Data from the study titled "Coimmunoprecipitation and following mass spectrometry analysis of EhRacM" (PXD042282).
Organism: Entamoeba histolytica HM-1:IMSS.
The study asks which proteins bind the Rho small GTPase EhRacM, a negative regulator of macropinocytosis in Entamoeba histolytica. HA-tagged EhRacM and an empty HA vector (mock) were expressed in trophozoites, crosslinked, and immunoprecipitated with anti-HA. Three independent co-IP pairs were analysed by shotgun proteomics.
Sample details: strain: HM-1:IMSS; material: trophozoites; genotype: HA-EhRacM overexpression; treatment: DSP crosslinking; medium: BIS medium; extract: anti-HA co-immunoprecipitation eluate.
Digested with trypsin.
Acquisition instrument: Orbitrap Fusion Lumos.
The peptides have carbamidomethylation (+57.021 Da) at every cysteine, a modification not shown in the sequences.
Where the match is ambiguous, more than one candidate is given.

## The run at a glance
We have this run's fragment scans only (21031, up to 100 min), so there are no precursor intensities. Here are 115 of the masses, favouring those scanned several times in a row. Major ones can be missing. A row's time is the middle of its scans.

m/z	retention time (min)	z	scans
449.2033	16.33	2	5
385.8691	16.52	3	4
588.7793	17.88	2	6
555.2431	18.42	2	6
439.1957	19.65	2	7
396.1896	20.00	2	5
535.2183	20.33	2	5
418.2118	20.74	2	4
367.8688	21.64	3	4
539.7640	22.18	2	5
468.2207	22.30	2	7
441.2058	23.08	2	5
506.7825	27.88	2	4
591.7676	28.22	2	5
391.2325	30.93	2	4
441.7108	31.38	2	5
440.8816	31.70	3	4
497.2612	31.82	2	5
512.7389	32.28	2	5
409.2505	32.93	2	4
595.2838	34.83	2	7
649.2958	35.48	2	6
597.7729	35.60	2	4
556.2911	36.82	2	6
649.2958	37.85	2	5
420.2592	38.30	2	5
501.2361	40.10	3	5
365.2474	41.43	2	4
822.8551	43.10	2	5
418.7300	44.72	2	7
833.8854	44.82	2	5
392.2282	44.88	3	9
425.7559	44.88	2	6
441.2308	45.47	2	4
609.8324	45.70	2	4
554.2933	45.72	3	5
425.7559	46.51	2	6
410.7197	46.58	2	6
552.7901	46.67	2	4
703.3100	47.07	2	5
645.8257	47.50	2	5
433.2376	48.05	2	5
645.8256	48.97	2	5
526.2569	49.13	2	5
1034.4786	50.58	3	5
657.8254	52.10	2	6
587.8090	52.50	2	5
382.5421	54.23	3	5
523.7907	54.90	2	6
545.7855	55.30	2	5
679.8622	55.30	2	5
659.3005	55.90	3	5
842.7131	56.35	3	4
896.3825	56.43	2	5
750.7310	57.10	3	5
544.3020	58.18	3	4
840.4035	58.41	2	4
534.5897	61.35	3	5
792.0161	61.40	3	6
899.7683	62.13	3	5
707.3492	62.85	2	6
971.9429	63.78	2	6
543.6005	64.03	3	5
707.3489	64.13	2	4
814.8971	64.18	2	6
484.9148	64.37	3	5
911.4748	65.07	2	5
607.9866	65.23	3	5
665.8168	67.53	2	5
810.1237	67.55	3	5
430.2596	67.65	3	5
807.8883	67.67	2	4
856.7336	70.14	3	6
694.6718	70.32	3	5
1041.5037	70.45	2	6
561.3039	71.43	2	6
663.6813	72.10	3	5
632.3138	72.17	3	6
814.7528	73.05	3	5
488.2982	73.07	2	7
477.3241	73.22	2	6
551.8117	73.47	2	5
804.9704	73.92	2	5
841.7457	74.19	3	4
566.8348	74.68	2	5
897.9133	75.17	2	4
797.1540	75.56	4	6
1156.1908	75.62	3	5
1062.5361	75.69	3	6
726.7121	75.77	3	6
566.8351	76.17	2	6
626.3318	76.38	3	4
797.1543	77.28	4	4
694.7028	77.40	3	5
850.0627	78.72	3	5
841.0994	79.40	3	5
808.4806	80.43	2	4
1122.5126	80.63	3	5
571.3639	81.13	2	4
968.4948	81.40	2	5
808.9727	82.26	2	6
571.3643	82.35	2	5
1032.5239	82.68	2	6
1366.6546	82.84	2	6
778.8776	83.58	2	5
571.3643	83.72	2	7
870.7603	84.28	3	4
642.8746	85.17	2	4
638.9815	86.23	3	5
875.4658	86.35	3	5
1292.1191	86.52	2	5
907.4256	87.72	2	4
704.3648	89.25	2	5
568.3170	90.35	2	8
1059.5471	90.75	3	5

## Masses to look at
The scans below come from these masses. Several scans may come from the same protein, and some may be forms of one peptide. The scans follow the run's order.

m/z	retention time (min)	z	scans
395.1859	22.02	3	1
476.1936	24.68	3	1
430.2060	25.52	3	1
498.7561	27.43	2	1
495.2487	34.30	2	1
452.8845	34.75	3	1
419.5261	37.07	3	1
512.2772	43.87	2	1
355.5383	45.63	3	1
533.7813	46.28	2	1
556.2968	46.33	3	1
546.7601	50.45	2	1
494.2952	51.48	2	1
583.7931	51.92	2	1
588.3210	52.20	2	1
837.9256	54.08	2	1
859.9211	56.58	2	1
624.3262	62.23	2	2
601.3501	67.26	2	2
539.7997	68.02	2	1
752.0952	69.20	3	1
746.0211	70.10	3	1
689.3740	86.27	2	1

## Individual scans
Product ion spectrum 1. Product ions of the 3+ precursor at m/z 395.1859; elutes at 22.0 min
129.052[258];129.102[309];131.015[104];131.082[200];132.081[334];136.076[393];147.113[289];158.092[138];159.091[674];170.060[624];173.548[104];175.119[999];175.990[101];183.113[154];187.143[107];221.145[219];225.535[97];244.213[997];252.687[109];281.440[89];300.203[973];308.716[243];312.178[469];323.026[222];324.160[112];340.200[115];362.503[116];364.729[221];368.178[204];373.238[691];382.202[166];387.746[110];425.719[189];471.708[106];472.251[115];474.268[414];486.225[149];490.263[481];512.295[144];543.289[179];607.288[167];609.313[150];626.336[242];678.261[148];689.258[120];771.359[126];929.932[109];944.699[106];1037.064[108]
Interpreted peaks: y1 at 175.119, y2 at 312.178, y4 at 512.295, y5 at 626.336, y6(2+) at 382.202, y7(2+) at 425.719, y1-17 at 158.092, y5-17 at 609.313, immonium W at 159.091
Peptide: WM(ox)SHNSLHR
P(correct): 99%

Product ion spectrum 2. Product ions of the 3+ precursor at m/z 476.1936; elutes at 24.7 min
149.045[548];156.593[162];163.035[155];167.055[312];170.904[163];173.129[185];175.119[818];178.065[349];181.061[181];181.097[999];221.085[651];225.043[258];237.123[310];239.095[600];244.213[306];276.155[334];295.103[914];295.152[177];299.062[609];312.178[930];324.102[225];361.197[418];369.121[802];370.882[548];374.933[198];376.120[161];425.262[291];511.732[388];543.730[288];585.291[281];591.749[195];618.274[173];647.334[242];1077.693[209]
Interpreted peaks: y1 at 175.119, y2 at 312.178, y2(2+) at 156.593, y3 at 425.262, y4 at 585.291, b2 at 324.102, y2-17 at 295.152, y8-17(2+) at 543.730
Peptide: YCQEM(ox)NCIHR
P(correct): 99%

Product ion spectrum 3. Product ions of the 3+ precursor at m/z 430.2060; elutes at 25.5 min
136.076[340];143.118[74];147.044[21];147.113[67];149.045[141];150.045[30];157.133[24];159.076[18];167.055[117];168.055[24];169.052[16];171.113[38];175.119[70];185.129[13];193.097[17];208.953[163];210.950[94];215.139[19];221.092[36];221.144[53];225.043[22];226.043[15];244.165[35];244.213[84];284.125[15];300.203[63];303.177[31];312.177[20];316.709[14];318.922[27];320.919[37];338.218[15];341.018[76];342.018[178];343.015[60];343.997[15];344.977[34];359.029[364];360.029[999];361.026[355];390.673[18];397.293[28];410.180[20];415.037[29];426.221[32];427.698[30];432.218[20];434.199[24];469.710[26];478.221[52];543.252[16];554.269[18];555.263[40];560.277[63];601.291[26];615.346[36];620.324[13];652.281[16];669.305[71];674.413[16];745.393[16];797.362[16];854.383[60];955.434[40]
Interpreted peaks: y1 at 175.119, y2 at 312.177, y3 at 426.221, y4 at 555.263, y5 at 669.305, y6 at 797.362, y7 at 854.383, y7(2+) at 427.698, y8 at 955.434, y8(2+) at 478.221, b2 at 221.092, y5-17 at 652.281, y6-17(2+) at 390.673, y8-17(2+) at 469.710, y10-18(2+) at 554.269, a2 at 193.097, immonium Y at 136.076
Peptide: YGITGQNENHR
P(correct): 99%

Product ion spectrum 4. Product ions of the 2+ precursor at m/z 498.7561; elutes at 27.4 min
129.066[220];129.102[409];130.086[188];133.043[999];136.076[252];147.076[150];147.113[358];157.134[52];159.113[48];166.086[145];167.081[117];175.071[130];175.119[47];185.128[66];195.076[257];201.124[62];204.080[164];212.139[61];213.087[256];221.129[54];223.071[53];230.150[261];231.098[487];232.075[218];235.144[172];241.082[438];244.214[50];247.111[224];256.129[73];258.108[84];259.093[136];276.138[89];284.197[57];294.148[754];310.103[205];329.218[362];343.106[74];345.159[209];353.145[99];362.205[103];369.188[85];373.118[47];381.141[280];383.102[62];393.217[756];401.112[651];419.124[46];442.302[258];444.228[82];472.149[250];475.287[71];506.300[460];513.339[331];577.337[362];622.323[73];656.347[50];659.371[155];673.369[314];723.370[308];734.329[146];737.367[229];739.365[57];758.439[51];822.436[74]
Interpreted peaks: y1 at 147.113, y3 at 362.205, y4 at 475.287, y5 at 622.323, y6 at 723.370, y7 at 822.436, b2 at 175.071, y1-18 at 129.102, y1-17 at 130.086, y6-64 at 659.371, y7-64 at 758.439, b3-18 at 256.129, a2 at 147.076
Peptide: SSVTM(ox)LSQK
P(correct): 90%
Further peaks fit a co-eluting peptide: EECAIVM(ox)K (2+), giving b2 at 259.093, y2 at 294.148, y3 at 393.217, b3 at 419.124, y4 at 506.300, y5 at 577.337, y6 at 737.367

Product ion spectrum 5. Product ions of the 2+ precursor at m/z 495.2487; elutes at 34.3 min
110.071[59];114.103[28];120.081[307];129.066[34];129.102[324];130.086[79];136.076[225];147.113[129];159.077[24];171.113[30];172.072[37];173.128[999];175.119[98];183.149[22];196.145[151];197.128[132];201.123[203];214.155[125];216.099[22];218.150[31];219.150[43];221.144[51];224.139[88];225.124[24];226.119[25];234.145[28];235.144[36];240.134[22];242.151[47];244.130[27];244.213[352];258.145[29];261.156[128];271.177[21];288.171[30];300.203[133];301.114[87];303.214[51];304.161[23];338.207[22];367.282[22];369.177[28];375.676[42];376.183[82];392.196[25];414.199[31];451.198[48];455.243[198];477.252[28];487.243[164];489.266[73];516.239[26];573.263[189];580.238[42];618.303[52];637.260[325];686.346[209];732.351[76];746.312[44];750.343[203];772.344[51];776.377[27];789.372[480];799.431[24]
Interpreted peaks: y1 at 147.113, y2 at 261.156, y3 at 376.183, y4 at 489.266, y5 at 618.303, y6 at 732.351, y7 at 789.372, b2 at 201.123, b3 at 258.145, y1-18 at 129.102, y1-17 at 130.086, y2-17 at 244.130, y7-17 at 772.344, b3-18 at 240.134, a2 at 173.128, int(GNE) at 301.114, int(LGNE) at 414.199
Peptide: SLGNELDNK
P(correct): 99%
Further peaks fit a co-eluting peptide: QLLGEM(ox)ER (2+), giving y1 at 175.119, b2 at 242.151, y2 at 304.161, y3 at 451.198, y4 at 580.238, y5 at 637.260, y6 at 750.343

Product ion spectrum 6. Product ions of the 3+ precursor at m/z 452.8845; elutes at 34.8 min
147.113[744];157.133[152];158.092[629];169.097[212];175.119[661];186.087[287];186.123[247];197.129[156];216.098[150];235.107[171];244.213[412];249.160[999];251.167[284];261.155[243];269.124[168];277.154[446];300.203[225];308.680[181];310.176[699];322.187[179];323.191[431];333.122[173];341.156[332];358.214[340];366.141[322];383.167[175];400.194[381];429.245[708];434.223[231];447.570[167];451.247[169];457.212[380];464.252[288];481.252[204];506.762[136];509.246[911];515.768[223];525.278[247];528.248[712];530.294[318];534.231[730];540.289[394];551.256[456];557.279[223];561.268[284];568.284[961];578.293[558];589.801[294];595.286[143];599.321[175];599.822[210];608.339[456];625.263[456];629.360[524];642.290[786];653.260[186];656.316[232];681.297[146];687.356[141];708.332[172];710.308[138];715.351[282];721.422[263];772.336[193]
Interpreted peaks: y1 at 147.113, y2 at 310.176, y3 at 457.212, y4 at 528.248, y5 at 642.290, y9(2+) at 557.279, b3 at 400.194, b5 at 568.284, b6 at 715.351, y4-64 at 464.252, y5-64 at 578.293, y5-17 at 625.263, y6-17 at 772.336, y9-64(2+) at 525.278, b3-17 at 383.167, b5-17 at 551.256, a2 at 216.098, a5 at 540.289, a6 at 687.356, int(NAM(ox)) at 333.122
Peptide: NERPAFNAM(ox)YK
P(correct): 99%

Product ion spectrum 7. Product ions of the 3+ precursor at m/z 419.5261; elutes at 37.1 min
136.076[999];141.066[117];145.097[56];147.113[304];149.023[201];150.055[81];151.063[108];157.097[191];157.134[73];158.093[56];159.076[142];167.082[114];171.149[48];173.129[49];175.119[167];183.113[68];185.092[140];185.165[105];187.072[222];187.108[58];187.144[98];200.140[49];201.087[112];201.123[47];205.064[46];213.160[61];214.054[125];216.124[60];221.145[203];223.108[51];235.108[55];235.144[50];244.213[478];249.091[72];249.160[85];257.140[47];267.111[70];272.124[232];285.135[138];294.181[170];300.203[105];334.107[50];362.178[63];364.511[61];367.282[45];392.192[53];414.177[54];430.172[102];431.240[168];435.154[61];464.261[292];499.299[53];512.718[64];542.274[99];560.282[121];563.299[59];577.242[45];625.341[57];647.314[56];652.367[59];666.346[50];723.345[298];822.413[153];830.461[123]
Interpreted peaks: y1 at 147.113, y2 at 294.181, y3 at 431.240, y3(2+) at 216.124, y4 at 560.282, y5 at 723.345, y5(2+) at 362.178, y6 at 822.413, b2 at 249.091, b4 at 435.154, y4-18 at 542.274, b2-64 at 185.092, int(M(ox)GE) at 334.107, int(EHF) at 414.177, int(YEH) at 430.172, int(YEHF) at 577.242, immonium Y at 136.076
Peptide: TM(ox)GEVYEHFK
P(correct): 99%

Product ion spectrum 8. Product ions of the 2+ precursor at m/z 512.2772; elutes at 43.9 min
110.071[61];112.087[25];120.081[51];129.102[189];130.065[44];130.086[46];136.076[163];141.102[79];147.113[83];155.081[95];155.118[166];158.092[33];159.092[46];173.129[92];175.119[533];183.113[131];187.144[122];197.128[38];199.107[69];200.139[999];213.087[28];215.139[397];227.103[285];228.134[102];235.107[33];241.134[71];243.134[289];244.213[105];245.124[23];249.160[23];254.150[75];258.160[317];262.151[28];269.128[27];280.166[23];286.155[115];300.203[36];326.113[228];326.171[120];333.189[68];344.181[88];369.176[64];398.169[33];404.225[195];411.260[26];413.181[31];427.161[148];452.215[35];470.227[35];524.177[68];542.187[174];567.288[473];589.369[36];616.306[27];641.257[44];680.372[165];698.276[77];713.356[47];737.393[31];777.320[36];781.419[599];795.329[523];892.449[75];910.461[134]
Interpreted peaks: y1 at 175.119, y2 at 262.151, y3 at 333.189, y4 at 404.225, y5 at 567.288, y6 at 680.372, y7 at 781.419, y8 at 910.461, b2 at 243.134, b3 at 344.181, y1-17 at 158.092, y2-17 at 245.124, y8-18 at 892.449, b3-18 at 326.171, a2 at 215.139, immonium R-17 at 112.087, immonium Y at 136.076
Peptide: LETLYAASR
P(correct): 99%

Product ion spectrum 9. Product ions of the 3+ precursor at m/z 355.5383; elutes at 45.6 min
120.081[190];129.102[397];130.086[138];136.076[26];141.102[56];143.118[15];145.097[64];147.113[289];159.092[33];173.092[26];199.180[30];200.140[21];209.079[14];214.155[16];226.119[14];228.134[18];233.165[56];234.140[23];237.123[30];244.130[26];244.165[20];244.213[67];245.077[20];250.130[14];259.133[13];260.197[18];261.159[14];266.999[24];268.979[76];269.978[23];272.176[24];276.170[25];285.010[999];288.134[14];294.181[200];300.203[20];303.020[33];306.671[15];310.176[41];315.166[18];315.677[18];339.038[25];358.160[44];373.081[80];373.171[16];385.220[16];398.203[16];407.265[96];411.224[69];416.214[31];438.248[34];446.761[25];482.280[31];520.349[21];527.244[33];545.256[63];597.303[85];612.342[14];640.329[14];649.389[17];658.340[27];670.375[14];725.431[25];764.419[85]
Interpreted peaks: y1 at 147.113, y2 at 294.181, y3 at 407.265, y4 at 520.349, y5 at 649.389, y6 at 764.419, y7(2+) at 446.761, y8(2+) at 482.280, b2 at 173.092, b4 at 416.214, b5 at 545.256, b6 at 658.340, y1-18 at 129.102, y1-17 at 130.086, y2-18 at 276.170, y7-17(2+) at 438.248, b4-18 at 398.203, b5-18 at 527.244, b6-18 at 640.329, a2 at 145.097, int(AKD) at 315.166, int(DEL) at 358.160, int(KDE) at 373.171, immonium F at 120.081
Peptide: TAKDELLFK
P(correct): 99%

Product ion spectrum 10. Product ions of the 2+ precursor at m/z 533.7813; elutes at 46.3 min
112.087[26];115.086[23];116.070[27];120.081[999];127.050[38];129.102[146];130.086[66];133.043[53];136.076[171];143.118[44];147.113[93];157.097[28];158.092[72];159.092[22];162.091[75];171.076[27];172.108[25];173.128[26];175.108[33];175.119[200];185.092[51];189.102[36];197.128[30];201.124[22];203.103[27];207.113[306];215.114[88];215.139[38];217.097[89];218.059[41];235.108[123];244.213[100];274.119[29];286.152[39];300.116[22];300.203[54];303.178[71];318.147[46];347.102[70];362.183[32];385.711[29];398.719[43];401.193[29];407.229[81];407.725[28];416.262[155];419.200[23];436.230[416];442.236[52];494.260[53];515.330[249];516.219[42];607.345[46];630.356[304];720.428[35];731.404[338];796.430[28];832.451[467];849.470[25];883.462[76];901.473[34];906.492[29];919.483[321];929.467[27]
Interpreted peaks: y1 at 175.119, y2 at 303.178, y3 at 416.262, y4 at 515.330, y5 at 630.356, y6 at 731.404, y7 at 832.451, y8 at 919.483, b2 at 235.108, y1-17 at 158.092, y2-17 at 286.152, y7-18(2+) at 407.725, y8-18 at 901.473, b2-18 at 217.097, b3-18 at 318.147, a2 at 207.113, int(TT-28) at 175.108, int(TT-18) at 185.092, int(TT) at 203.103, immonium R-17 at 112.087, immonium F at 120.081
Peptide: FSTTDVIQR
P(correct): 99%
Further peaks fit a co-eluting peptide: CGEILSPYK (2+), giving y1 at 147.113, b2 at 218.059, b3 at 347.102, y3 at 407.229, y4 at 494.260, y5 at 607.345, y6 at 720.428, y7 at 849.470, y8 at 906.492

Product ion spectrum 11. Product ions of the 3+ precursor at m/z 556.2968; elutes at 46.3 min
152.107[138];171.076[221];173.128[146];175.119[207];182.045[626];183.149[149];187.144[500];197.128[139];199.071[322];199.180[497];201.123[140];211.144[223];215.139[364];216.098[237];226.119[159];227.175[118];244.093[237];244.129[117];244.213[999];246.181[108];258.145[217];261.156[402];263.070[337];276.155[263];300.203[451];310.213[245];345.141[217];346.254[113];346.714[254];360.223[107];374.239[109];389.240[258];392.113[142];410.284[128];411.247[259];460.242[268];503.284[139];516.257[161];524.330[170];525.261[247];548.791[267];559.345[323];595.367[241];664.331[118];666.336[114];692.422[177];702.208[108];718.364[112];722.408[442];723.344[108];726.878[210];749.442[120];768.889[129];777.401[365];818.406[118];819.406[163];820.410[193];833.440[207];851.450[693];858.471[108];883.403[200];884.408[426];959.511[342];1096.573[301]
Interpreted peaks: y2 at 261.156, y3 at 374.239, y4 at 503.284, y7 at 858.471, y8 at 959.511, y9 at 1096.573, y9(2+) at 548.791, y12(2+) at 726.878, y13(2+) at 777.401, b2 at 215.139, y2-17 at 244.129, y12-17(2+) at 718.364, y13-17(2+) at 768.889, b2-18 at 197.128, a2 at 187.144, int(TNE) at 345.141
Peptide: LTNEIHTNLQEINK
P(correct): 99%
Further peaks fit a co-eluting peptide: DM(ox)EYGIIEK (2+), giving b2 at 263.070, y2 at 276.155, y3 at 389.240, b3 at 392.113, y5 at 559.345, y6 at 722.408, y7 at 851.450

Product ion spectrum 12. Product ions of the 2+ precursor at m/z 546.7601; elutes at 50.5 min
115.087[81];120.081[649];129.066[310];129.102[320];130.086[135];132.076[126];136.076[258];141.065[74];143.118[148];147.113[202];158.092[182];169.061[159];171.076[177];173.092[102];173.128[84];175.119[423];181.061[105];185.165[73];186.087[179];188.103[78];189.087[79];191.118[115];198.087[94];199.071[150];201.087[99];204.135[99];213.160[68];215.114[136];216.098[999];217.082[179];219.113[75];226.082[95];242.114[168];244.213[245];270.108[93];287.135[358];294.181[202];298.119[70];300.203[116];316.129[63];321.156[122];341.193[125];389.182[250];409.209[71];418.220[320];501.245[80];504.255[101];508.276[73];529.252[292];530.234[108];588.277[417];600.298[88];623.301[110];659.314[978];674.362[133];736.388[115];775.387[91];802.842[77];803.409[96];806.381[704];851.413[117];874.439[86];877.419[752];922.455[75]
Interpreted peaks: y1 at 175.119, y3 at 501.245, y4 at 588.277, y5 at 659.314, y6 at 806.381, y7 at 877.419, b2 at 216.098, b3 at 287.135, y1-17 at 158.092, y2-17 at 321.156, b2-18 at 198.087, b2-17 at 199.071, b3-17 at 270.108, a2 at 188.103, int(NA) at 186.087, int(AF-28) at 191.118, int(AF) at 219.113, immonium F at 120.081, immonium Y at 136.076
Peptide: TNAFASYYR
P(correct): 99%

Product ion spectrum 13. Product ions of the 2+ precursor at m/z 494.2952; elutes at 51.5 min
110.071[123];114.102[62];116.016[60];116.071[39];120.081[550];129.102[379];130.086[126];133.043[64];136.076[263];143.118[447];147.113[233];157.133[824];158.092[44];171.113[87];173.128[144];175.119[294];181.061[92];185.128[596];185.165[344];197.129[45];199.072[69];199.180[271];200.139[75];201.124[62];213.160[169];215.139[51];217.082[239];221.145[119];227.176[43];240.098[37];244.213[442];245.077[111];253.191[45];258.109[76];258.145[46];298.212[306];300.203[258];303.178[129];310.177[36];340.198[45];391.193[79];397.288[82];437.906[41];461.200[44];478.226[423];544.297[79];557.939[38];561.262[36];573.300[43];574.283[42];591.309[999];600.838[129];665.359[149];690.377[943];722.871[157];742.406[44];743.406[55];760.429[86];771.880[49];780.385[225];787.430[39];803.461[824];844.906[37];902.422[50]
Interpreted peaks: y1 at 175.119, y3 at 391.193, y4 at 478.226, y5 at 591.309, y6 at 690.377, y7 at 803.461, b2 at 185.128, b3 at 298.212, y1-17 at 158.092, y4-17 at 461.200, y5-18 at 573.300, y5-17 at 574.283, a2 at 157.133, int(LS-28) at 173.128, int(IV-28) at 185.165, int(SE-18) at 199.072, int(II-28) at 199.180, int(LS) at 201.124, int(IV) at 213.160, int(SE) at 217.082, int(II) at 227.176
Peptide: AIIVLSSER
P(correct): 99%

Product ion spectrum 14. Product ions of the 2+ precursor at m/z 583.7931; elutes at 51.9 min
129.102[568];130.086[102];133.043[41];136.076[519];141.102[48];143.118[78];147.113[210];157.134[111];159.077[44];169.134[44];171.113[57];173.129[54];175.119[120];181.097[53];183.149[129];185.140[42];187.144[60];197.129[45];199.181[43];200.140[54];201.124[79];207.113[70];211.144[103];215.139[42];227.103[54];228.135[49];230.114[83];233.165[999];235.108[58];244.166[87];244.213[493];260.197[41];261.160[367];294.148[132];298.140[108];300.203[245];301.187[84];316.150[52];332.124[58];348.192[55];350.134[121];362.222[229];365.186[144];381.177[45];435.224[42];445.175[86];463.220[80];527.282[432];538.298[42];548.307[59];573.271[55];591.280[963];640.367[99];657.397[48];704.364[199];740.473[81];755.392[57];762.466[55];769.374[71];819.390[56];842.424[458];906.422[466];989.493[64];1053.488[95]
Interpreted peaks: y1 at 147.113, y2 at 294.148, y3 at 365.186, y5 at 591.280, y6 at 704.364, y7 at 819.390, y8 at 906.422, y9 at 1053.488, b2 at 261.160, b3 at 348.192, b4 at 463.220, y1-18 at 129.102, y1-17 at 130.086, y3-64 at 301.187, y5-64 at 527.282, y5-18 at 573.271, y6-64 at 640.367, y7-64 at 755.392, y8-64 at 842.424, y9-64 at 989.493, a2 at 233.165, a4 at 435.224, int(IP-28) at 183.149, int(FS-28) at 207.113, int(IP) at 211.144, int(PE) at 227.103, int(FS) at 235.108, int(PEA) at 298.140, int(SDI) at 316.150, int(FSD-18) at 332.124, int(FSD) at 350.134, int(PEAM(ox)) at 445.175
Peptide: LFSDIPEAM(ox)K
P(correct): 99%

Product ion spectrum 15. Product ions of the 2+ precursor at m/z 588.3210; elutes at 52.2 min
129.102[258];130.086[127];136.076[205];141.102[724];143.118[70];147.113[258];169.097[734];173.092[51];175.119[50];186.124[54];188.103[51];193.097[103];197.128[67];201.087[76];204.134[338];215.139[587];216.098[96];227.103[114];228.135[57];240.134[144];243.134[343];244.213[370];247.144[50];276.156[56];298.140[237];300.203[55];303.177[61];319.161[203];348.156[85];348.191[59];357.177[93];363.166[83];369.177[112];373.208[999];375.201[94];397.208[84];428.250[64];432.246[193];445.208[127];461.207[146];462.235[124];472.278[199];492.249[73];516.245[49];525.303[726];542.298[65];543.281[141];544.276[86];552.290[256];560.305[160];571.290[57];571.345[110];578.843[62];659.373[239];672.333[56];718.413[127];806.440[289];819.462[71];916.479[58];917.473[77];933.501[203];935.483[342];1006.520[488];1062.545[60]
Interpreted peaks: y1 at 147.113, y2 at 276.156, y3 at 373.208, y4 at 472.278, y5 at 571.345, y6 at 718.413, y7 at 819.462, y8 at 933.501, y9 at 1062.545, b2 at 243.134, b3 at 357.177, y1-18 at 129.102, y1-17 at 130.086, y8-17 at 916.479, a2 at 215.139, int(TFV) at 348.191, int(NTF) at 363.166, int(NTFV) at 462.235
Peptide: LENTFVVPEK
P(correct): 99%
Further peaks fit a co-eluting peptide: APAEFVQIDGK (2+), giving b2 at 169.097, y2 at 204.134, b3 at 240.134, y3 at 319.161, b4 at 369.177, y4 at 432.246, b5 at 516.245, y5 at 560.305, y6 at 659.373, y7 at 806.440, y8 at 935.483, y9 at 1006.520

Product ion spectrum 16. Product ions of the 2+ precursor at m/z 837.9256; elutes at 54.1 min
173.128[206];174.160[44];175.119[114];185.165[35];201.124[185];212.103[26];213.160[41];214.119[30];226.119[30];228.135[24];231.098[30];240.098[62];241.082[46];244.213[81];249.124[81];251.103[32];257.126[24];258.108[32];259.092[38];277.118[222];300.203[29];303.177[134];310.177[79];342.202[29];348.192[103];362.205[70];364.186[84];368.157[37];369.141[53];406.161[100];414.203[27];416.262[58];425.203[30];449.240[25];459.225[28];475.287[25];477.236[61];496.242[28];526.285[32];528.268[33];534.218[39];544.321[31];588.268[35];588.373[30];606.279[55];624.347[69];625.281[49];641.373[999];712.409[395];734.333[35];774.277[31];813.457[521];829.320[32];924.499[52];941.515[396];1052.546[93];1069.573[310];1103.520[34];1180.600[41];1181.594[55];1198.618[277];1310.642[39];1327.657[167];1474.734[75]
Interpreted peaks: y1 at 175.119, y2 at 303.177, y3 at 416.262, y4 at 544.321, y5 at 641.373, y6 at 712.409, y7 at 813.457, y8 at 941.515, y9 at 1069.573, y10 at 1198.618, y11 at 1327.657, y12 at 1474.734, b2 at 201.124, b3 at 348.192, b4 at 477.236, b5 at 606.279, b6 at 734.333, y5-17 at 624.347, y8-17 at 924.499, y9-17 at 1052.546, y9-18(2+) at 526.285, y10-18 at 1180.600, y10-17 at 1181.594, y11-17 at 1310.642, b4-18 at 459.225, b5-18 at 588.268, a2 at 173.128, a4 at 449.240, int(PQ) at 226.119, int(EE-28) at 231.098, int(EQ-18) at 240.098, int(EE-18) at 241.082, int(FE-28) at 249.124, int(QQ) at 257.126, int(EQ) at 258.108, int(EE) at 259.092, int(FE) at 277.118, int(FEE) at 406.161, int(FEEQ) at 534.218
Peptide: SLFEEQQTAPQIQR
P(correct): 99%

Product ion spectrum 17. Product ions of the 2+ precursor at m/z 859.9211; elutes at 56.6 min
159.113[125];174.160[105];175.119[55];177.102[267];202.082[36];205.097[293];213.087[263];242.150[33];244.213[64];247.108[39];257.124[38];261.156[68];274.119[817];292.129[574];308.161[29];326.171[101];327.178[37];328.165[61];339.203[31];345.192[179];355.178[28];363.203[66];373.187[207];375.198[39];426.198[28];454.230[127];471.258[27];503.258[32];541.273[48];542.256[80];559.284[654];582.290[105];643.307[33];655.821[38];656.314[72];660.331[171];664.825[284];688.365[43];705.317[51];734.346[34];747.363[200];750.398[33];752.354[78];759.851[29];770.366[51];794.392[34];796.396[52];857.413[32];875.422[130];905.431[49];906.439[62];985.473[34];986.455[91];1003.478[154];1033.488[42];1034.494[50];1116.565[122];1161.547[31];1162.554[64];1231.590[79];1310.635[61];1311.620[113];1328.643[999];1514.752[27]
Interpreted peaks: y2 at 261.156, y3 at 375.198, y5 at 559.284, y6 at 660.331, y7 at 747.363, y8 at 875.422, y9 at 1003.478, y10 at 1116.565, y11 at 1231.590, y12 at 1328.643, y12(2+) at 664.825, y14 at 1514.752, b2 at 205.097, b3 at 292.129, y5-18 at 541.273, y5-17 at 542.256, y6-17 at 643.307, y8-18 at 857.413, y9-18 at 985.473, y9-17 at 986.455, y12-18 at 1310.635, y12-17 at 1311.620, y12-18(2+) at 655.821, y12-17(2+) at 656.314, b3-18 at 274.119, b4-18 at 373.187, a2 at 177.102, int(SN) at 202.082, int(PD) at 213.087, int(IQ) at 242.150, int(QQ) at 257.124, int(PDI) at 326.171, int(PDIQ) at 454.230, int(PDIQQ) at 582.290
Peptide: GFSVPDIQQSTPSNNK
P(correct): 99%

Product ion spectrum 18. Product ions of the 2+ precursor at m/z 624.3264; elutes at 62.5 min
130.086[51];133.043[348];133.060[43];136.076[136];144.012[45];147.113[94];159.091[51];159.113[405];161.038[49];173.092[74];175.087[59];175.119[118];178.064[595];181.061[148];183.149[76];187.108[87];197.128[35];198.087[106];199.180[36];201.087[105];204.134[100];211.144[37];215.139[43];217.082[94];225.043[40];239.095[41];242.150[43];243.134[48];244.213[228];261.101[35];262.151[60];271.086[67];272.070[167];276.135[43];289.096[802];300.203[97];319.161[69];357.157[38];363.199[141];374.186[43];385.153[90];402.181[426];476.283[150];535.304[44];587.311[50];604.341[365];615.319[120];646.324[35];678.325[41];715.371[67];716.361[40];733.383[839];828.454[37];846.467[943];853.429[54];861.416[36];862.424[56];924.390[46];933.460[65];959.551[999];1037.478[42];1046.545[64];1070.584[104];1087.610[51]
Interpreted peaks: y1 at 175.119, y2 at 262.151, y3 at 363.199, y4 at 476.283, y5 at 604.341, y6 at 733.383, y7 at 846.467, y8 at 959.551, y9 at 1087.610, b2 at 289.096, b3 at 402.181, y5-17 at 587.311, y6-18 at 715.371, y6-17 at 716.361, y7-18 at 828.454, y9-17 at 1070.584, y9-18(2+) at 535.304, b2-18 at 271.086, b2-17 at 272.070, b3-17 at 385.153, a1 at 133.043, a2 at 261.101, a3 at 374.186, precursor-18(2+) at 615.319, int(LT-18) at 197.128, int(LT) at 215.139, int(QL) at 242.150, int(LE) at 243.134
Peptide: CQLLEQLTSR
P(correct): 99%

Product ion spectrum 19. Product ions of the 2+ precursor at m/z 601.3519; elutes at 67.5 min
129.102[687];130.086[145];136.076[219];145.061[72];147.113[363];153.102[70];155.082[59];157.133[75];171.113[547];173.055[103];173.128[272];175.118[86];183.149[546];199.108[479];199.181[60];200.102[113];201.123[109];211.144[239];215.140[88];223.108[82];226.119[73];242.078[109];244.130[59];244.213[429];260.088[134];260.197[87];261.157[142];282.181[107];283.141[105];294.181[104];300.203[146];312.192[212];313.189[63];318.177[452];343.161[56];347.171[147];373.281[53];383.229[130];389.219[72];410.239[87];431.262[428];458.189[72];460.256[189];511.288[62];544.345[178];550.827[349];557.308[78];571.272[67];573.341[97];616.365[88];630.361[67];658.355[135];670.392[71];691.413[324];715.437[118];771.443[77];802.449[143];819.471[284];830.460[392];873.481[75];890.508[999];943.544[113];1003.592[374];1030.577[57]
Interpreted peaks: y1 at 147.113, y2 at 261.157, y3 at 318.177, y4 at 431.262, y5 at 544.345, y6 at 691.413, y7 at 819.471, y7(2+) at 410.239, y8 at 890.508, y9 at 1003.592, y10(2+) at 550.827, b2 at 199.108, b3 at 312.192, b4 at 383.229, b5 at 511.288, b6 at 658.355, b7 at 771.443, y1-18 at 129.102, y1-17 at 130.086, y2-17 at 244.130, y7-17 at 802.449, y8-17 at 873.481, b3-18 at 294.181, a2 at 171.113, a6 at 630.361, int(PI-28) at 183.149, int(AQ) at 200.102, int(PI) at 211.144, int(PIA) at 282.181, int(IAQ) at 313.189, int(AQF) at 347.171, int(QFI) at 389.219, int(IAQF) at 460.256, int(PIAQF) at 557.308, int(PIAQFI) at 670.392
Peptide: TPIAQFIIGNK
P(correct): 99%

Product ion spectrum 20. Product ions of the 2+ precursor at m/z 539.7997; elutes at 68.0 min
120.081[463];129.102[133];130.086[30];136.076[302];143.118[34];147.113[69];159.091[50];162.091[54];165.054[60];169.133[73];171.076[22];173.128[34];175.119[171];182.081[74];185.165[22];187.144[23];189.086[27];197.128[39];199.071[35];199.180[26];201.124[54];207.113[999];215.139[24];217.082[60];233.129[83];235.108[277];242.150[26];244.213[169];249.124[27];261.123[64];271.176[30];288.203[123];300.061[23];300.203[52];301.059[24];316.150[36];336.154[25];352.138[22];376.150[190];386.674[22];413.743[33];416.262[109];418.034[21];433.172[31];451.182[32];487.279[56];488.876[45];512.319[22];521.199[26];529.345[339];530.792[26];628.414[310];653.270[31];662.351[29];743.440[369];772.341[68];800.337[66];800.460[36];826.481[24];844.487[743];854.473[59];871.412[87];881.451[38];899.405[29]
Interpreted peaks: y1 at 175.119, y2 at 288.203, y3 at 416.262, y4 at 529.345, y5 at 628.414, y6 at 743.440, y7 at 844.487, b2 at 235.108, b3 at 336.154, b4 at 451.182, y2-17 at 271.176, y4-17 at 512.319, y7-18 at 826.481, y7-18(2+) at 413.743, y8-18(2+) at 487.279, b4-18 at 433.172, a2 at 207.113, precursor-18(2+) at 530.792, int(TD-28) at 189.086, int(TD-18) at 199.071, int(TD) at 217.082, int(LQ) at 242.150, int(FT) at 249.124, int(TDV) at 316.150, immonium F at 120.081
Peptide: SFTDVLQIR
P(correct): 99%

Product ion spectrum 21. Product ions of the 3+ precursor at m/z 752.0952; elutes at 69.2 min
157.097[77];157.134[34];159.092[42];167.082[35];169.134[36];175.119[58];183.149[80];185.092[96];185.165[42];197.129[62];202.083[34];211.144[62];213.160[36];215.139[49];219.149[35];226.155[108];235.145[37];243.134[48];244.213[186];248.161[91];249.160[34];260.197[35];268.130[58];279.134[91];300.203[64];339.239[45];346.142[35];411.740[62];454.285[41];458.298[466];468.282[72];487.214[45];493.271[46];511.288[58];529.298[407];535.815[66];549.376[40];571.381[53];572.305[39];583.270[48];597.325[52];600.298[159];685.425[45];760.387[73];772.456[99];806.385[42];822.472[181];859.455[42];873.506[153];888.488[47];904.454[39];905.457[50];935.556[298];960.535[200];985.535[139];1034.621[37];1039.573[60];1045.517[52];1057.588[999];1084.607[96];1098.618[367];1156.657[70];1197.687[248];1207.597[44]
Interpreted peaks: y2 at 248.161, y4 at 458.298, y5 at 571.381, y6 at 685.425, y7 at 772.456, y8 at 873.506, y9 at 960.535, y10 at 1057.588, y10(2+) at 529.298, y11 at 1156.657, b2 at 211.144, b3 at 339.239, b5 at 549.376, b8 at 822.472, b8(2+) at 411.740, b9 at 935.556, b9(2+) at 468.282, b10 at 1098.618, b11 at 1197.687, y10-18 at 1039.573, a2 at 183.149, int(PS-28) at 157.097, int(PS-18) at 167.082, int(VP-28) at 169.134, int(PS) at 185.092, int(VP) at 197.129, int(SN) at 202.083, int(LT) at 215.139, int(PK) at 226.155, int(EL) at 243.134, int(PSTSN) at 487.214, int(PIGSEL) at 597.325, int(PSTSNL) at 600.298
Peptide: LPKPIGSELYVPSTSNLPLTK
P(correct): 99%

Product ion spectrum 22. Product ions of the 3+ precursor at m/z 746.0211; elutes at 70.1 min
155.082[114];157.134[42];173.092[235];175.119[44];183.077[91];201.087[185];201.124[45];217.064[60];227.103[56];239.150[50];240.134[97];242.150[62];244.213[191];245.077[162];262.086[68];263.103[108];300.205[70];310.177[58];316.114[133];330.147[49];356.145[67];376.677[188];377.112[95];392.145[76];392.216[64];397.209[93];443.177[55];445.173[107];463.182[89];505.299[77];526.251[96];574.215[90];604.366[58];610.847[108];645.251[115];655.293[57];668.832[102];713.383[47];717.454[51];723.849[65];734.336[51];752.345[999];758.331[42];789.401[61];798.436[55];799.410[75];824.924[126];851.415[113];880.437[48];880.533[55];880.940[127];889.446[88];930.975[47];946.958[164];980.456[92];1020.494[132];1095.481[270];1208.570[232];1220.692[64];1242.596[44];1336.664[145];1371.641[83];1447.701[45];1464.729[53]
Interpreted peaks: y4 at 392.216, y5 at 505.299, y6 at 604.366, y7 at 717.454, y11 at 1220.692, y11(2+) at 610.847, y14(2+) at 799.410, y15(2+) at 880.940, b2 at 262.086, b3 at 377.112
Peptide: M(ox)NDVYFDDPDKYLVLSGTK
P(correct): 90%

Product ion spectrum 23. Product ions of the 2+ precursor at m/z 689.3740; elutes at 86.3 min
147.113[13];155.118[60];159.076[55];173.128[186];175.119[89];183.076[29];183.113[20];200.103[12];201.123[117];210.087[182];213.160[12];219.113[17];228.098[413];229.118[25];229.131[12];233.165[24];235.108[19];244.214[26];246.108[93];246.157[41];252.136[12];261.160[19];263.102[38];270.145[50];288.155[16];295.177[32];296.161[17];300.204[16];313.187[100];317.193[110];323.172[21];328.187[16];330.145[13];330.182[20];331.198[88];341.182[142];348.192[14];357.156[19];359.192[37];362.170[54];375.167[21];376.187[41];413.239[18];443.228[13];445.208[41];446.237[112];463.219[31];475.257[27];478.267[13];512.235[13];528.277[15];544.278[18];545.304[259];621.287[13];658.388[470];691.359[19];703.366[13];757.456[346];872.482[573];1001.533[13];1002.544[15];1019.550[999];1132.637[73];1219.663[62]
Interpreted peaks: y1 at 175.119, y2 at 246.157, y3 at 317.193, y4 at 446.237, y5 at 545.304, y6 at 658.388, y7 at 757.456, y8 at 872.482, y9 at 1019.550, y10 at 1132.637, y11 at 1219.663, b2 at 159.076, b3 at 246.108, b4 at 359.192, b6 at 621.287, y2-17 at 229.131, y5-17 at 528.277, y9-18 at 1001.533, b3-18 at 228.098, b4-18 at 341.182, a4 at 331.198, int(SI-28) at 173.128, int(SI-18) at 183.113, int(SI) at 201.123, int(VI) at 213.160, int(VE) at 229.118, int(IF-28) at 233.165, int(FD-28) at 235.108, int(IF) at 261.160, int(FD) at 263.102, int(SSI-18) at 270.145, int(SSI) at 288.155, int(DVI) at 328.187, int(SIF-18) at 330.182, int(SIF) at 348.192, int(FDV) at 362.170, int(IFD) at 376.187, int(IVEA) at 413.239, int(SIFD) at 463.219, int(IFDV) at 475.257, y9-18 M+1 at 1002.544
Peptide: ASSIFDVIVEAAR
P(correct): 99%

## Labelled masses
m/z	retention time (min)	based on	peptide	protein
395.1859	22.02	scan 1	WM(ox)SHNSLHR	RBR-type E3 ubiquitin transferase (C4LWI8)
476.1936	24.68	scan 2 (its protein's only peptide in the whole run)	YCQEM(ox)NCIHR	Aurora kinase (C4LY26) (rests on one peptide)
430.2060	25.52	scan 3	YGITGQNENHR	Syntaxin 5-like protein, putative (B1N4Q5)
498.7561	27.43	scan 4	SSVTM(ox)LSQK	Uncharacterized protein (C4M7Z1)
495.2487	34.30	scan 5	SLGNELDNK	RBR-type E3 ubiquitin transferase (C4LWI8)
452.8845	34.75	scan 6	NERPAFNAM(ox)YK	Uncharacterized protein (C4M7Z1)
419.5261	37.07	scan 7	TM(ox)GEVYEHFK	RBR-type E3 ubiquitin transferase (C4LWI8)
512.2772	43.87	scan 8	LETLYAASR	Uncharacterized protein (C4M7Z1)
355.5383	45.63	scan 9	TAKDELLFK	Uncharacterized protein (C4M7Z1)
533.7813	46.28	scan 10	FSTTDVIQR	Uncharacterized protein (C4M7Z1)
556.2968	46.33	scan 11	LTNEIHTNLQEINK	Syntaxin 5-like protein, putative (B1N4Q5)
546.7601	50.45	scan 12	TNAFASYYR	Uncharacterized protein (C4M7Z1)
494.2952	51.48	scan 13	AIIVLSSER	RBR-type E3 ubiquitin transferase (C4LWI8)
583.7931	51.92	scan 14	LFSDIPEAM(ox)K	Uncharacterized protein (C4M7Z1)
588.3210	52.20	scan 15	LENTFVVPEK	Uncharacterized protein (C4M7Z1)
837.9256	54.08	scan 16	SLFEEQQTAPQIQR	Syntaxin 5-like protein, putative (B1N4Q5)
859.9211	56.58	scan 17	GFSVPDIQQSTPSNNK	Uncharacterized protein (C4M7Z1)
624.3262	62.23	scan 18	CQLLEQLTSR	Uncharacterized protein (C4M7Z1)
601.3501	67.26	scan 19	TPIAQFIIGNK	Uncharacterized protein (C4M7Z1)
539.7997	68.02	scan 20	SFTDVLQIR	Syntaxin 5-like protein, putative (B1N4Q5)
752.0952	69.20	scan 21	LPKPIGSELYVPSTSNLPLTK	Uncharacterized protein (C4M7Z1)
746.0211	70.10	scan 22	M(ox)NDVYFDDPDKYLVLSGTK	RBR-type E3 ubiquitin transferase (C4LWI8)
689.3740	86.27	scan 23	ASSIFDVIVEAAR	Uncharacterized protein (C4M7Z1)

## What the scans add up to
- Scans 1, 5, 7, 13 and 22: 5 peptides of RBR-type E3 ubiquitin transferase (EHI_096780, C4LWI8). These scans cover residues 62-80, 186-194, 301-309, 327-335 and 344-353 of its 441 residues.
- Scans 3, 11, 16 and 20: 4 peptides of Syntaxin 5-like protein, putative (EHI_080870, B1N4Q5). These scans cover residues 70-97, 113-123 and 140-148 of its 300 residues.
- Scans 4, 6, 8, 9, 10, 12, 14, 15, 17, 18, 19, 21 and 23: 13 peptides of Uncharacterized protein (EHI_167700, C4M7Z1). These scans cover residues 26-41, 98-127, 250-259, 292-300, 304-316, 342-352, 422-432, 440-448, 506-514, 521-530, 563-571 and 599-608 of its 1022 residues.